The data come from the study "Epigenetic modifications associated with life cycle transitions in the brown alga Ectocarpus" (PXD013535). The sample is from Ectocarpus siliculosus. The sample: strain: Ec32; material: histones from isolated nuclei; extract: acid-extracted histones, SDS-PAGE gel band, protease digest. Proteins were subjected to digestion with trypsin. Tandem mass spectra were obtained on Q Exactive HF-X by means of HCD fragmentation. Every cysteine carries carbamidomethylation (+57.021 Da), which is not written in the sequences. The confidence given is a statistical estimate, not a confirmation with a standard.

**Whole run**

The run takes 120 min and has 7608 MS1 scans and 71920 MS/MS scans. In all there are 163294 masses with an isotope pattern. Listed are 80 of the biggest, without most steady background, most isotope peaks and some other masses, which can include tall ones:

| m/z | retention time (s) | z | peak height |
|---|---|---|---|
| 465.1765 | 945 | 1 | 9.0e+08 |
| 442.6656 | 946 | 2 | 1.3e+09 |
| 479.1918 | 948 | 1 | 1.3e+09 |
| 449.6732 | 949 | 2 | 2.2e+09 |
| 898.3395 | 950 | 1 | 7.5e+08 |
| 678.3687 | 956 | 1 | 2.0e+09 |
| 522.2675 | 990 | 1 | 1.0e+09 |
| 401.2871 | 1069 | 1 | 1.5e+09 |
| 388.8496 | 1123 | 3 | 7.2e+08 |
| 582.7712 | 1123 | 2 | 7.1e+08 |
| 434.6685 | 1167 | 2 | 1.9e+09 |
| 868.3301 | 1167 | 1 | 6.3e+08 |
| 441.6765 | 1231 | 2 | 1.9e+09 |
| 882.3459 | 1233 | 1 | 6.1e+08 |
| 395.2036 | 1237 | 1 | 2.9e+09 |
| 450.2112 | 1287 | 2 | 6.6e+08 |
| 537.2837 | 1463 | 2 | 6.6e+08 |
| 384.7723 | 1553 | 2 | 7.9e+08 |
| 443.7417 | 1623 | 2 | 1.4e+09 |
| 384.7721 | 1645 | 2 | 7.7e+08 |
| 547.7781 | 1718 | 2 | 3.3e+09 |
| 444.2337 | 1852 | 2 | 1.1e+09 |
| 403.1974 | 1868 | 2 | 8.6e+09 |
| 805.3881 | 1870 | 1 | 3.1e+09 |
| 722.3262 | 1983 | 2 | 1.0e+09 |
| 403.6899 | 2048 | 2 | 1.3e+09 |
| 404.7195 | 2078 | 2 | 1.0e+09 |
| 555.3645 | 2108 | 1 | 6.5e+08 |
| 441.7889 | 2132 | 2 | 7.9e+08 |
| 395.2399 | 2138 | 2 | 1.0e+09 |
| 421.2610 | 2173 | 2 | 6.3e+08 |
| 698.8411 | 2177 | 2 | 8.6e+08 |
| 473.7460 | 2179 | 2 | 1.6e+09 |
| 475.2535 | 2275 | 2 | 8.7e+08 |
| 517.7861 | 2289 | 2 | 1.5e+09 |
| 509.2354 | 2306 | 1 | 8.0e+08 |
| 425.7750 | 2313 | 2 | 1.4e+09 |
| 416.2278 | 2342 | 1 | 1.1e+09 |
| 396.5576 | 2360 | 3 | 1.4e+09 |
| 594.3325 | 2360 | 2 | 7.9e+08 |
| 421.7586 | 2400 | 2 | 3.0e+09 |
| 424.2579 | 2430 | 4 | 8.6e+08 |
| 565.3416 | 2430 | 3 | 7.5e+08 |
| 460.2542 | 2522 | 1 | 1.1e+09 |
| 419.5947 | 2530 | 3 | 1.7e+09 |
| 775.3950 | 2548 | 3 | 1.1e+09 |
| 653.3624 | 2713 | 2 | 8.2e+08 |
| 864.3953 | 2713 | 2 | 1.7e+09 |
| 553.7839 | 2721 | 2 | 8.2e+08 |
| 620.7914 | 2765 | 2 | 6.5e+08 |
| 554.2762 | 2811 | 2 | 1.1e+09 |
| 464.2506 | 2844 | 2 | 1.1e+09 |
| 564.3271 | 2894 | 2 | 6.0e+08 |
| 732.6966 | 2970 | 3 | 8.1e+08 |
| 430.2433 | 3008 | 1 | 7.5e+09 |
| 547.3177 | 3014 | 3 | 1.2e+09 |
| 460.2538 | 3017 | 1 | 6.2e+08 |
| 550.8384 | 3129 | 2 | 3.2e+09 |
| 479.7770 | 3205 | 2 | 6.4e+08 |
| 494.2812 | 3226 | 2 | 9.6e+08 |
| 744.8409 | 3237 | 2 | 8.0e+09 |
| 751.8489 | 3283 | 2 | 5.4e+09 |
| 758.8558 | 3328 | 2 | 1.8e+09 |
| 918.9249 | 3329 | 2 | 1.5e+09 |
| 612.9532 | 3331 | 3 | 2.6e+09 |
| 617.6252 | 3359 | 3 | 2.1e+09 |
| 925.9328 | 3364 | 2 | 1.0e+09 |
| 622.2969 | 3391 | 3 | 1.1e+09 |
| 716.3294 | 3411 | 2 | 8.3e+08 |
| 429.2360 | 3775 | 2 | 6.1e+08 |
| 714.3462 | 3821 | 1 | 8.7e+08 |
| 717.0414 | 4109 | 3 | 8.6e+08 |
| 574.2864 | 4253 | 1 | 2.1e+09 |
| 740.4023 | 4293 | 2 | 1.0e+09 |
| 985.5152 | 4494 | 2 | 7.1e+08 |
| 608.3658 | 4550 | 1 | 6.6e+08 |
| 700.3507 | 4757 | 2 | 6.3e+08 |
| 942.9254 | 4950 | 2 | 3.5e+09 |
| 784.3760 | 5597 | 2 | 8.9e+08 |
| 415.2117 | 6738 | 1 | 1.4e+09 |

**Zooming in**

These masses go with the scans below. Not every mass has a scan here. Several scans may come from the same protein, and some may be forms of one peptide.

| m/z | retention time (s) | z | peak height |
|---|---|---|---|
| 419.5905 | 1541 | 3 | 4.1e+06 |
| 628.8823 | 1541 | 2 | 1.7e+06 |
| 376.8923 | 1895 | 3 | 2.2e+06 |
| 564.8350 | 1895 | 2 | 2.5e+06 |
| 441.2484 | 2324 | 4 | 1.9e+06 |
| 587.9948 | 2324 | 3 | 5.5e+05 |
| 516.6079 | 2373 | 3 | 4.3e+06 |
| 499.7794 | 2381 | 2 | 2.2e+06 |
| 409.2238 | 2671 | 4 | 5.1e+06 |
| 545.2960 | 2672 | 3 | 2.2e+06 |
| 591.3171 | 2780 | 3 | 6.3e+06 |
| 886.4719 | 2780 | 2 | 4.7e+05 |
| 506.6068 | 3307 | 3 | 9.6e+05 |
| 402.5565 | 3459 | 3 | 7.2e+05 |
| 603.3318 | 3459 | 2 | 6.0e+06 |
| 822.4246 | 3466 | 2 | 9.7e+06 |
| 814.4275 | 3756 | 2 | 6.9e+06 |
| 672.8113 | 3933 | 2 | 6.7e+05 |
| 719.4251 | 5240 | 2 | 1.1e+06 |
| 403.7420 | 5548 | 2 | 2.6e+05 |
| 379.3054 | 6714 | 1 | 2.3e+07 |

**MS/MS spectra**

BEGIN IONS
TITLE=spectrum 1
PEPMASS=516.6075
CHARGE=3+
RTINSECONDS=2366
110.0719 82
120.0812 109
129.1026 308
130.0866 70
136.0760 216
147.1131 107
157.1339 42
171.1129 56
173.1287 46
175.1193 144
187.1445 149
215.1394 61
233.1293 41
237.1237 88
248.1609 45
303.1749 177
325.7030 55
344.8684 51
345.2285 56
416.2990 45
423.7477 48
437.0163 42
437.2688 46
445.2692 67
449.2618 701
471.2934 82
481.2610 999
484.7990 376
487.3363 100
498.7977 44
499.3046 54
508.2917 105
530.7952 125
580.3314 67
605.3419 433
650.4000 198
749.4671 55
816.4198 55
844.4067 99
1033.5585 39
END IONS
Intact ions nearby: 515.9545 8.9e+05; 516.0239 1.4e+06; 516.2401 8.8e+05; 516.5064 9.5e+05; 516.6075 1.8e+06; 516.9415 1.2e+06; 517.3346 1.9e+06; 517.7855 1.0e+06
Peak assignments:
m/z 136.0760: Y immonium
m/z 175.1193: y1
m/z 303.1749: y5(2+)
m/z 345.2285: y3
m/z 508.2917: y4
m/z 605.3419: y5
m/z 844.4067: b8
ID: IKEGETDAVPYAVR (0.90)
Source protein: H/ACA ribonucleoprotein complex subunit 2 (Esi_0462_0003, D7G227)

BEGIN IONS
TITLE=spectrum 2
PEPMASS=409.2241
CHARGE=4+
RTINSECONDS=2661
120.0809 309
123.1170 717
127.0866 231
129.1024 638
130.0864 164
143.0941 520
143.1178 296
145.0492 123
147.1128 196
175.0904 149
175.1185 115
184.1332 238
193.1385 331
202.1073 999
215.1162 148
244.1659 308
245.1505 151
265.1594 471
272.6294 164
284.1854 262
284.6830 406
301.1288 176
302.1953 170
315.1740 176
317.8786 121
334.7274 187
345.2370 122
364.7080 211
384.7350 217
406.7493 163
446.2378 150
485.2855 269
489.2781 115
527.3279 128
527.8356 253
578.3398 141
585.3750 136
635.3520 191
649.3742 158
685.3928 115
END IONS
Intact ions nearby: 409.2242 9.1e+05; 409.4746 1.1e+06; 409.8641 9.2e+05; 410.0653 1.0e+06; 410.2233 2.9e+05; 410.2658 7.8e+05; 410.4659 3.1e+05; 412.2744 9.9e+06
Peak assignments:
m/z 120.0809: F immonium
m/z 129.1024: y1-H2O
m/z 130.0864: y1-NH3
m/z 147.1128: y1
m/z 215.1162: b3(2+)
m/z 244.1659: y2
m/z 272.6294: b4(2+)
m/z 301.1288: b2
m/z 489.2781: y8(2+)
m/z 635.3520: y5
ID: HYKDLVDKPFFPK (0.99)
Source protein: Nucleoside diphosphate kinase (NDK, D8LIL8)

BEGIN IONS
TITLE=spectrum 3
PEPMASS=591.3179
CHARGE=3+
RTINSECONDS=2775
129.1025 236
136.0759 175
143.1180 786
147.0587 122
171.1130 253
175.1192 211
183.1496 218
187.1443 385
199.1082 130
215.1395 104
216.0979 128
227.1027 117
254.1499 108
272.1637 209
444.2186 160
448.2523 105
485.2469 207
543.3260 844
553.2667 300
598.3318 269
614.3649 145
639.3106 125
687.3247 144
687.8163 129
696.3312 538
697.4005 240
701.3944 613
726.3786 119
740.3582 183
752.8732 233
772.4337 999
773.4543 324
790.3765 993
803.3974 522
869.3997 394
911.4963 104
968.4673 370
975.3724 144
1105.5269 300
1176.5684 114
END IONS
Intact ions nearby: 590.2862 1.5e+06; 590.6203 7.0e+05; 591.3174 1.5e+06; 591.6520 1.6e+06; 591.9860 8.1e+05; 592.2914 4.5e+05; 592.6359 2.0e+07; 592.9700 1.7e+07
Peak assignments:
m/z 175.1192: y1
m/z 272.1637: y5(2+)
m/z 444.2186: b8(2+)
m/z 543.3260: y5
m/z 614.3649: y6
m/z 701.3944: y7
m/z 726.3786: b7-CH4SO
m/z 772.4337: y8
m/z 790.3765: b7
ID: KM[+15.9949]LGETNPLASAPGTIR (0.90)
Source protein: Nucleoside diphosphate kinase (NDK, D8LIL8)

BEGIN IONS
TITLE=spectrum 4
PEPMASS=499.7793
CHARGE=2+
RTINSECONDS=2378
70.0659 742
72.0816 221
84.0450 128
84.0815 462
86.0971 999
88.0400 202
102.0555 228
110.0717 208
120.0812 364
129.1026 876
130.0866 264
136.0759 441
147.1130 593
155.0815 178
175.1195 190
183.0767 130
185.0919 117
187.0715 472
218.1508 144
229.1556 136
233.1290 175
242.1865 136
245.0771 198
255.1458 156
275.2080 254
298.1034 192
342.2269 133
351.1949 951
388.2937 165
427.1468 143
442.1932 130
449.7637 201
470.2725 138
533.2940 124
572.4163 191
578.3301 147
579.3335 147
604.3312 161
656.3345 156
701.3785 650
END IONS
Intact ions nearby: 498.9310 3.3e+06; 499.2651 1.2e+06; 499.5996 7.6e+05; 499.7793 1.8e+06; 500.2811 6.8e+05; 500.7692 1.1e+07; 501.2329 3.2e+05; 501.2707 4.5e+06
Peak assignments:
m/z 84.0450: a1
m/z 84.0815: K-NH3 immonium
m/z 86.0971: L/I immonium
m/z 88.0400: D immonium
m/z 102.0555: E immonium
m/z 129.1026: y1-H2O
m/z 130.0866: y1-NH3
m/z 147.1130: y1
m/z 155.0815: a2
m/z 183.0767: b2
m/z 275.2080: y2
m/z 298.1034: b3
m/z 342.2269: y6-H2O(2+)
m/z 388.2937: y3
m/z 427.1468: b4
m/z 572.4163: y5
ID: [-17.0265]-QADEALLKK (0.99)
Source protein: Nucleoside diphosphate kinase (NDK, D8LIL8)

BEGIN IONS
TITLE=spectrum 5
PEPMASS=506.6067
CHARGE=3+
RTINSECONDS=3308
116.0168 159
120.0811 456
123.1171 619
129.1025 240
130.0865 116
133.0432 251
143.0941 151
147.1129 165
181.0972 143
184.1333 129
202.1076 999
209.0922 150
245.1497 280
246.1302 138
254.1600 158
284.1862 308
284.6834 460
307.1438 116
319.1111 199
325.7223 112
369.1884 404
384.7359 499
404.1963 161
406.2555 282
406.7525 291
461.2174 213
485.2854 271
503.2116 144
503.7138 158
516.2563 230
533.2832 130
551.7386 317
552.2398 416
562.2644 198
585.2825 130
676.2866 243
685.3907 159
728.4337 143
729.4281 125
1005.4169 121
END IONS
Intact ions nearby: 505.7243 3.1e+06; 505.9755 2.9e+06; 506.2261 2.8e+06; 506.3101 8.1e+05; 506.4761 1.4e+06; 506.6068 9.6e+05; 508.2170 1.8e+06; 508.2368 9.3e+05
Peak assignments: nothing assigned
ID: unassigned

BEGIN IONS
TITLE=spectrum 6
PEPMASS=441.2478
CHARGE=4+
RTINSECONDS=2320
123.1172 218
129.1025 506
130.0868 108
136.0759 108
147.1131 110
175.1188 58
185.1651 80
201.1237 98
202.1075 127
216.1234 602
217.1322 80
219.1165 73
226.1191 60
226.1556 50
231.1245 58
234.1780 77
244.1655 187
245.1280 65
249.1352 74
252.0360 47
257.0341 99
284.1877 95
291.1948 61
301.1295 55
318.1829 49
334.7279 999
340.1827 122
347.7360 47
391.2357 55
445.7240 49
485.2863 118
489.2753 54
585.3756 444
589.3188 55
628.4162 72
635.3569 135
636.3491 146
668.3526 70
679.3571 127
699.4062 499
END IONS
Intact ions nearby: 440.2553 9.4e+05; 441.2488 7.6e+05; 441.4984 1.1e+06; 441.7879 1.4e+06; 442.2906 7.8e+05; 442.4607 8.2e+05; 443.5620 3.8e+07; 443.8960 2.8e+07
Compared with scan 2, this peptide measures about 128.09 Da heavier. Recurring here: that scan's y1, y2, y5 and y8(2+).
Peak assignments:
m/z 129.1025: y1-H2O
m/z 130.0868: y1-NH3
m/z 136.0759: Y immonium
m/z 147.1131: y1
m/z 226.1556: y2-H2O
m/z 244.1655: y2
m/z 249.1352: b2-NH3
m/z 318.1829: y5(2+)
m/z 391.2357: y3
m/z 489.2753: y8(2+)
m/z 635.3569: y5
ID: KHYKDLVDKPFFPK (0.90)
Source protein: Nucleoside diphosphate kinase (NDK, D8LIL8)

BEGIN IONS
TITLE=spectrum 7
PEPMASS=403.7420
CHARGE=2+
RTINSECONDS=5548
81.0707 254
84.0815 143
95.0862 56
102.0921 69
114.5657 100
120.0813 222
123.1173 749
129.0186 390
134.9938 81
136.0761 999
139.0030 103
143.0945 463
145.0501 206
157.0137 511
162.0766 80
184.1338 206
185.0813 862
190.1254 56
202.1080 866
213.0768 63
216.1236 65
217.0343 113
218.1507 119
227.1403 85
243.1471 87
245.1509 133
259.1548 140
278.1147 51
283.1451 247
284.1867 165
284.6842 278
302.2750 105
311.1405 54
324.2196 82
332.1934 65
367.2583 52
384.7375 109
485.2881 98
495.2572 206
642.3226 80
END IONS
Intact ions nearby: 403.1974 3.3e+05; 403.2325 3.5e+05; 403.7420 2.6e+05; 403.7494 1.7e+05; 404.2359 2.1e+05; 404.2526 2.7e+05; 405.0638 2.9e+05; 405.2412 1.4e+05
Peak assignments: nothing assigned
ID: not identified

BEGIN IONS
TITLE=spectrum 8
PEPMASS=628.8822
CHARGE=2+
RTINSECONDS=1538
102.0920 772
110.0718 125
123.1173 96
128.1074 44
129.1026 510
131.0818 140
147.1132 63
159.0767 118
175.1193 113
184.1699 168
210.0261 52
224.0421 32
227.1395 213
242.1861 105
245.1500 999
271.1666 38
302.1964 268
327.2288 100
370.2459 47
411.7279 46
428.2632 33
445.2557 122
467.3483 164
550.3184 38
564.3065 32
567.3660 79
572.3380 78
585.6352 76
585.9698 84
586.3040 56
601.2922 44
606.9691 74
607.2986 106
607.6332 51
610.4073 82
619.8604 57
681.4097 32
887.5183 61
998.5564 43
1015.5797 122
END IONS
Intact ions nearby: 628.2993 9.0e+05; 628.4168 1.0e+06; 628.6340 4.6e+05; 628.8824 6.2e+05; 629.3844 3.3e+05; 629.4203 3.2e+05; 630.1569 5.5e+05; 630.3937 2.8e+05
Peak assignments:
m/z 129.1026: y1-H2O
m/z 147.1132: y1
m/z 242.1861: b2
m/z 370.2459: b3
m/z 572.3380: y10(2+)
m/z 887.5183: y8
m/z 998.5564: y9-NH3
m/z 1015.5797: y9
ID: LKQADEALLKK (0.90)
Source protein: Nucleoside diphosphate kinase (NDK, D8LIL8)

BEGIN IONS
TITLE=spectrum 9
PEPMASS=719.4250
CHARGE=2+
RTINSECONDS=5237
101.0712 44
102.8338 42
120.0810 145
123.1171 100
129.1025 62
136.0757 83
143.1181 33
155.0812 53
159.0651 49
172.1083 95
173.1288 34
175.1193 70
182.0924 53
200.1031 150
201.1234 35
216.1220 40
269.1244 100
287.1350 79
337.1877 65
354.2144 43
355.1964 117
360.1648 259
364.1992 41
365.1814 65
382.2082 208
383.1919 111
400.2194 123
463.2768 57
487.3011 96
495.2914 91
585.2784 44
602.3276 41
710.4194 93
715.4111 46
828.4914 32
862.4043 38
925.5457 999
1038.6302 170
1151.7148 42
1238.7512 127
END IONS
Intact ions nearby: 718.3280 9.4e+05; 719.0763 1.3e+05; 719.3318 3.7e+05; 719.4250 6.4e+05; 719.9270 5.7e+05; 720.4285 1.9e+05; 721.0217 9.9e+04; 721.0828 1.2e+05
Peak assignments:
m/z 101.0712: a1
m/z 172.1083: a2
m/z 173.1288: int SI-CO
m/z 175.1193: y1
m/z 182.0924: b2-H2O
m/z 200.1031: b2
m/z 201.1234: int SI
m/z 269.1244: b3-H2O
m/z 287.1350: b3
m/z 382.2082: b4-H2O
m/z 383.1919: b4-NH3
m/z 400.2194: b4
m/z 463.2768: y8(2+)
m/z 487.3011: y4
m/z 495.2914: b5-H2O
m/z 602.3276: y5
m/z 710.4194: prec-H2O(2+)
m/z 715.4111: y6
m/z 828.4914: y7
m/z 925.5457: y8
m/z 1038.6302: y9
m/z 1151.7148: y10
m/z 1238.7512: y11
ID: QASIIPLLDLAQR (0.99)
Source protein: NUOE homolog, NADH dehydrogenase (Ubiquinone) subunit (NUOE, D8LSE6)

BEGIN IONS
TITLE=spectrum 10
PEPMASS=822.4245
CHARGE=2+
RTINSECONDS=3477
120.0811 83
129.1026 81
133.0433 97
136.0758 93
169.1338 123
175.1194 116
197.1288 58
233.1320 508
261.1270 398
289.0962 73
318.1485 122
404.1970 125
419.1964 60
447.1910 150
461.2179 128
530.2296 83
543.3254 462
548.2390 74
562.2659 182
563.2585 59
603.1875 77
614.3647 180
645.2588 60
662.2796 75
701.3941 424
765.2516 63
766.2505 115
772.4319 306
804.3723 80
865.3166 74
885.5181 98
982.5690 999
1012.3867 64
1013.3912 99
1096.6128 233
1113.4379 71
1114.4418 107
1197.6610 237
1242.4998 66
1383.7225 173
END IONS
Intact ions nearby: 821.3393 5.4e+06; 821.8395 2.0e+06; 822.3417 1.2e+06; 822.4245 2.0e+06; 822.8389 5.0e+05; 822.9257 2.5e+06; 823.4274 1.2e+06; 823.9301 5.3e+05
Relative to scan 3, the neutral mass is about 128.10 Da lighter. The peaks in common include scan 3's y1, y5, y6, y7 and y8. Moved by the same mass: that scan's b7 to 662.2796 (b6 here).
Peak assignments:
m/z 175.1194: y1
m/z 197.1288: b2-CH4SO
m/z 233.1320: a2
m/z 261.1270: b2
m/z 318.1485: b3
m/z 419.1964: a4
m/z 447.1910: b4
m/z 530.2296: b5-H2O
m/z 543.3254: y5
m/z 548.2390: b5
m/z 614.3647: y6
m/z 645.2588: b6-NH3
m/z 662.2796: b6
m/z 701.3941: y7
m/z 772.4319: y8
m/z 885.5181: y9
m/z 982.5690: y10
m/z 1096.6128: y11
m/z 1197.6610: y12
m/z 1383.7225: y14
ID: M[+15.9949]LGETNPLASAPGTIR (0.99)
Source protein: Nucleoside diphosphate kinase (NDK, D8LIL8)

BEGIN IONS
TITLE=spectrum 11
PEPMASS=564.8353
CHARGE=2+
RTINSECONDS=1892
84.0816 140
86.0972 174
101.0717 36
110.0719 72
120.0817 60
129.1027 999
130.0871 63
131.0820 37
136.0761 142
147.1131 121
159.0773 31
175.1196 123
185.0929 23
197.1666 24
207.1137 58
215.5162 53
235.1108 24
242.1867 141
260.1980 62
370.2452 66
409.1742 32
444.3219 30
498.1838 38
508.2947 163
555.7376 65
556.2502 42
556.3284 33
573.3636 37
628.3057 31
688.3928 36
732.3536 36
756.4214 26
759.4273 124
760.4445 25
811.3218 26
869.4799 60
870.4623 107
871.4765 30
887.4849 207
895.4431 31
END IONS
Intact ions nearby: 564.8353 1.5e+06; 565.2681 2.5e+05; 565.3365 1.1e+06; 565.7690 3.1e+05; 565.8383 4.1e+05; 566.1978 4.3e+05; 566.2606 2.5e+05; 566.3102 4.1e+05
Against scan 8, this peptide measures about 128.09 Da lighter. The peaks in common include that scan's b2, b3 and y1. Shifted by that mass, divided by the ion's charge: scan 8's y8 to 759.4273 (y7 here), y9 to 887.4849 (y8 here), y10(2+) to 508.2947 (y9(2+) here).
Peak assignments:
m/z 84.0816: K-NH3 immonium
m/z 86.0972: L/I immonium
m/z 101.0717: Q immonium
m/z 129.1027: y1-H2O
m/z 130.0871: y1-NH3
m/z 147.1131: y1
m/z 242.1867: b2
m/z 260.1980: y2
m/z 370.2452: b3
m/z 444.3219: y4
m/z 508.2947: y9(2+)
m/z 556.3284: prec-NH3(2+)
m/z 573.3636: y5
m/z 688.3928: y6
m/z 759.4273: y7
m/z 869.4799: b8
m/z 870.4623: y8-NH3
m/z 887.4849: y8
ID: LKQADEALLK (0.99)
Source protein: Nucleoside diphosphate kinase (NDK, D8LIL8)

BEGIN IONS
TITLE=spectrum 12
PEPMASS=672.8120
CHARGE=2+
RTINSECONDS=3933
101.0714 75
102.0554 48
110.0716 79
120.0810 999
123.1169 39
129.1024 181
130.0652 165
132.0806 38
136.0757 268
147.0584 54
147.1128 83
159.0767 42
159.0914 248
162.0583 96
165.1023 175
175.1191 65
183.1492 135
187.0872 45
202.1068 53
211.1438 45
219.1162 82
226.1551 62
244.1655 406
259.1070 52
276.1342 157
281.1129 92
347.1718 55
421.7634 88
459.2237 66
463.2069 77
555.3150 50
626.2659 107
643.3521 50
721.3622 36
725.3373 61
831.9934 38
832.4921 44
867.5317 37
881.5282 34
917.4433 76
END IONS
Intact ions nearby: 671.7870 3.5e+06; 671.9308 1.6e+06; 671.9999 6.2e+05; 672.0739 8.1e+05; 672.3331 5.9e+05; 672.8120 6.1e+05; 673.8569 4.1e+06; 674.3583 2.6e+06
Peak assignments: nothing assigned
ID: unassigned

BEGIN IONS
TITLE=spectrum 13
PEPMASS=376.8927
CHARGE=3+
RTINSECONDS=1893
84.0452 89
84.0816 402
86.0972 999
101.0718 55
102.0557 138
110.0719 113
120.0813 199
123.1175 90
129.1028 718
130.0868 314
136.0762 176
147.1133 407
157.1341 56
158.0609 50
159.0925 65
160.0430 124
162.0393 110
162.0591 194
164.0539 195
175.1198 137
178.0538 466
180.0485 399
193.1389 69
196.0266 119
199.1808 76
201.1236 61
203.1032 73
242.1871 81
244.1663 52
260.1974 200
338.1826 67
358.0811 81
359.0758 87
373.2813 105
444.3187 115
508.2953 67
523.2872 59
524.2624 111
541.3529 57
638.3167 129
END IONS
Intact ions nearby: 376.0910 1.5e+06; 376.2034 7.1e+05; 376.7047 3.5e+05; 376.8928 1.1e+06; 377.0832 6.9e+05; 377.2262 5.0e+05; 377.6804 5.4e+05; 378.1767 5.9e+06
Same neutral mass as scan 11, at another charge and at about the same time. The peaks in common include that scan's b2, y1, y2, y4 and y9(2+).
Peak assignments:
m/z 84.0452: E-H2O immonium
m/z 84.0816: K-NH3 immonium
m/z 86.0972: L/I immonium
m/z 101.0718: Q immonium
m/z 102.0557: E immonium
m/z 129.1028: y1-H2O
m/z 130.0868: y1-NH3
m/z 147.1133: y1
m/z 242.1871: b2
m/z 260.1974: y2
m/z 373.2813: y3
m/z 444.3187: y4
m/z 508.2953: y9(2+)
ID: LKQADEALLK (0.99)
Source protein: Nucleoside diphosphate kinase (NDK, D8LIL8)

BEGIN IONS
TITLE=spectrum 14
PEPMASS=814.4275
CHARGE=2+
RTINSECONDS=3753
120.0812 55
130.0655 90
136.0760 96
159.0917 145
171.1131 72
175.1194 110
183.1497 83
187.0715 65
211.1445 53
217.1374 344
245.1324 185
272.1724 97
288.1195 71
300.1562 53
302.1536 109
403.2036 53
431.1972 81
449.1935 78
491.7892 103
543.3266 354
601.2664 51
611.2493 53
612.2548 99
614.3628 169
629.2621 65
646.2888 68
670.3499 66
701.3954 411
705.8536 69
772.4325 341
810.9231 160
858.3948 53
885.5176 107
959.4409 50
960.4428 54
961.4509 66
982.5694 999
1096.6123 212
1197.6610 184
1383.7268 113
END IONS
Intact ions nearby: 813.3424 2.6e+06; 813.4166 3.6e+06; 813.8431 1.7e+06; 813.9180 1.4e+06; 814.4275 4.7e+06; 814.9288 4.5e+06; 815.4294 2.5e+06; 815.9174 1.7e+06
Compared with scan 10, the neutral mass is about 15.99 Da lighter. Shared peaks include that scan's y6, y7, y8, y9, y10, y11, y12 and y14. Moved by the same mass: scan 10's b2 to 245.1324, b3 to 302.1536, b4 to 431.1972, b6 to 646.2888.
Peak assignments:
m/z 171.1131: int LG
m/z 175.1194: y1
m/z 183.1497: int PL-CO
m/z 187.0715: int GE
m/z 211.1445: int PL
m/z 217.1374: a2
m/z 245.1324: b2
m/z 288.1195: int GET
m/z 300.1562: int LGE
m/z 302.1536: b3
m/z 403.2036: a4
m/z 431.1972: b4
m/z 491.7892: y10(2+)
m/z 543.3266: y5
m/z 614.3628: y6
m/z 629.2621: b6-NH3
m/z 646.2888: b6
m/z 701.3954: y7
m/z 772.4325: y8
m/z 885.5176: y9
m/z 982.5694: y10
m/z 1096.6123: y11
m/z 1197.6610: y12
m/z 1383.7268: y14
ID: MLGETNPLASAPGTIR (0.99)
Source protein: Nucleoside diphosphate kinase (NDK, D8LIL8)

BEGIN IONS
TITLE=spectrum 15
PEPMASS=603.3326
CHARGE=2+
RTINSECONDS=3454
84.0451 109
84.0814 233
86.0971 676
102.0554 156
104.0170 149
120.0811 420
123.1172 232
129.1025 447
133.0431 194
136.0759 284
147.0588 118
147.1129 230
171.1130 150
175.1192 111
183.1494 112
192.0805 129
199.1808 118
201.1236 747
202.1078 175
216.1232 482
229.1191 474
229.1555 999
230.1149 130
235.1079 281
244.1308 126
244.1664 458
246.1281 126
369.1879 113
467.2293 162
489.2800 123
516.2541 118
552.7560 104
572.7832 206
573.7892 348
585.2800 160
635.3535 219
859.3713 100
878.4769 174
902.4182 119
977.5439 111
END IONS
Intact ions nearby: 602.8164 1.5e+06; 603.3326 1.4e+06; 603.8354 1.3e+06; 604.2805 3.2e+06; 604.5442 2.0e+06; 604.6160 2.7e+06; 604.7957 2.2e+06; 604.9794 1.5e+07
Relative to scan 2, this peptide measures about 428.22 Da lighter. Shared peaks include that scan's y1, y2, y5 and y8(2+).
Peak assignments:
m/z 84.0814: K-NH3 immonium
m/z 86.0971: L/I immonium
m/z 120.0811: F immonium
m/z 129.1025: y1-H2O
m/z 147.1129: y1
m/z 201.1236: a2
m/z 229.1191: b2
m/z 244.1664: y2
m/z 489.2800: y8(2+)
m/z 635.3535: y5
m/z 878.4769: y7
m/z 977.5439: y8
ID: DLVDKPFFPK (0.99)
Source protein: Nucleoside diphosphate kinase (NDK, D8LIL8)

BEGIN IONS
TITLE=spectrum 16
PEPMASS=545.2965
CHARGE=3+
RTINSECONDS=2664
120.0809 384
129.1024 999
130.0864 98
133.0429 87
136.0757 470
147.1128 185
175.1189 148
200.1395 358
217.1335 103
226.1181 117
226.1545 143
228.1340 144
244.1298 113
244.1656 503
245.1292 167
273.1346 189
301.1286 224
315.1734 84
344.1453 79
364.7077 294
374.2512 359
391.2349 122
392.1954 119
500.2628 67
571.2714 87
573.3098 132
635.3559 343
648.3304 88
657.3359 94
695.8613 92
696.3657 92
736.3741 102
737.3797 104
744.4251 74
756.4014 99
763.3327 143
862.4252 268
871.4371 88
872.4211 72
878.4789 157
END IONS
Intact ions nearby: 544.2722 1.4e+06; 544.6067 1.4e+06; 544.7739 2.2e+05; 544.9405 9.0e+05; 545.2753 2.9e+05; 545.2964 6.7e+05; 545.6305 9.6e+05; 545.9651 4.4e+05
Same neutral mass as scan 2, at another charge and at about the same time. The peaks in common include scan 2's b2, y1, y2 and y5.
Peak assignments:
m/z 120.0809: F immonium
m/z 129.1024: y1-H2O
m/z 130.0864: y1-NH3
m/z 136.0757: Y immonium
m/z 147.1128: y1
m/z 217.1335: int PF-CO
m/z 226.1545: y2-H2O
m/z 244.1298: int KD
m/z 244.1656: y2
m/z 245.1292: int PF
m/z 273.1346: a2
m/z 301.1286: b2
m/z 391.2349: y3
m/z 392.1954: int PFF
m/z 500.2628: b8(2+)
m/z 635.3559: y5
m/z 657.3359: b5
m/z 695.8613: b11(2+)
m/z 696.3657: b11(2+)+i
m/z 756.4014: b6
m/z 871.4371: b7
m/z 878.4789: y7
ID: HYKDLVDKPFFPK (0.99)
Source protein: Nucleoside diphosphate kinase (NDK, D8LIL8)

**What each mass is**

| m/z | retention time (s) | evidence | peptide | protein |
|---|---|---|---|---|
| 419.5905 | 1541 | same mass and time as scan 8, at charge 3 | LKQADEALLKK | NDK |
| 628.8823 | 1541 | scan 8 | LKQADEALLKK | NDK |
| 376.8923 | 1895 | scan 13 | LKQADEALLK | NDK |
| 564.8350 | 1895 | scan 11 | LKQADEALLK | NDK |
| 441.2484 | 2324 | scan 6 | KHYKDLVDKPFFPK | NDK |
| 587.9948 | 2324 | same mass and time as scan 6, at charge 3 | KHYKDLVDKPFFPK | NDK |
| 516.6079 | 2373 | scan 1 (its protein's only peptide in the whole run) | IKEGETDAVPYAVR | H/ACA ribonucleoprotein complex subunit 2 (D7G227) (rests on one peptide) |
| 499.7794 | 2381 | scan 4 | [-17.0265]-QADEALLKK | NDK |
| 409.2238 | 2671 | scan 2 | HYKDLVDKPFFPK | NDK |
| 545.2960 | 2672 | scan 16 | HYKDLVDKPFFPK | NDK |
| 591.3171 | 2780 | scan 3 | KM[+15.9949]LGETNPLASAPGTIR | NDK |
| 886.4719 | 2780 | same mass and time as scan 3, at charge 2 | KM[+15.9949]LGETNPLASAPGTIR | NDK |
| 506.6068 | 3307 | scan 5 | unlabelled | - |
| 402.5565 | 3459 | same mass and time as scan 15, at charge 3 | DLVDKPFFPK | NDK |
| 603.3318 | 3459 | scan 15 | DLVDKPFFPK | NDK |
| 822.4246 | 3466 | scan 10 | M[+15.9949]LGETNPLASAPGTIR | NDK |
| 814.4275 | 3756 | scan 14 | MLGETNPLASAPGTIR | NDK |
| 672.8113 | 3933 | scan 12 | unlabelled | - |
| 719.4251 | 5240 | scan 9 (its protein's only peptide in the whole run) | QASIIPLLDLAQR | NUOE (rests on one peptide) |
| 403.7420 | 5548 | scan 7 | unlabelled | - |
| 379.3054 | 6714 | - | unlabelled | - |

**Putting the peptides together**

- Scans 2, 3, 4, 6, 8, 10, 11, 13, 14, 15 and 16: 8 peptides of Nucleoside diphosphate kinase (NDK, D8LIL8). These scans cover residues 91-114 and 140-156 of its 203 residues.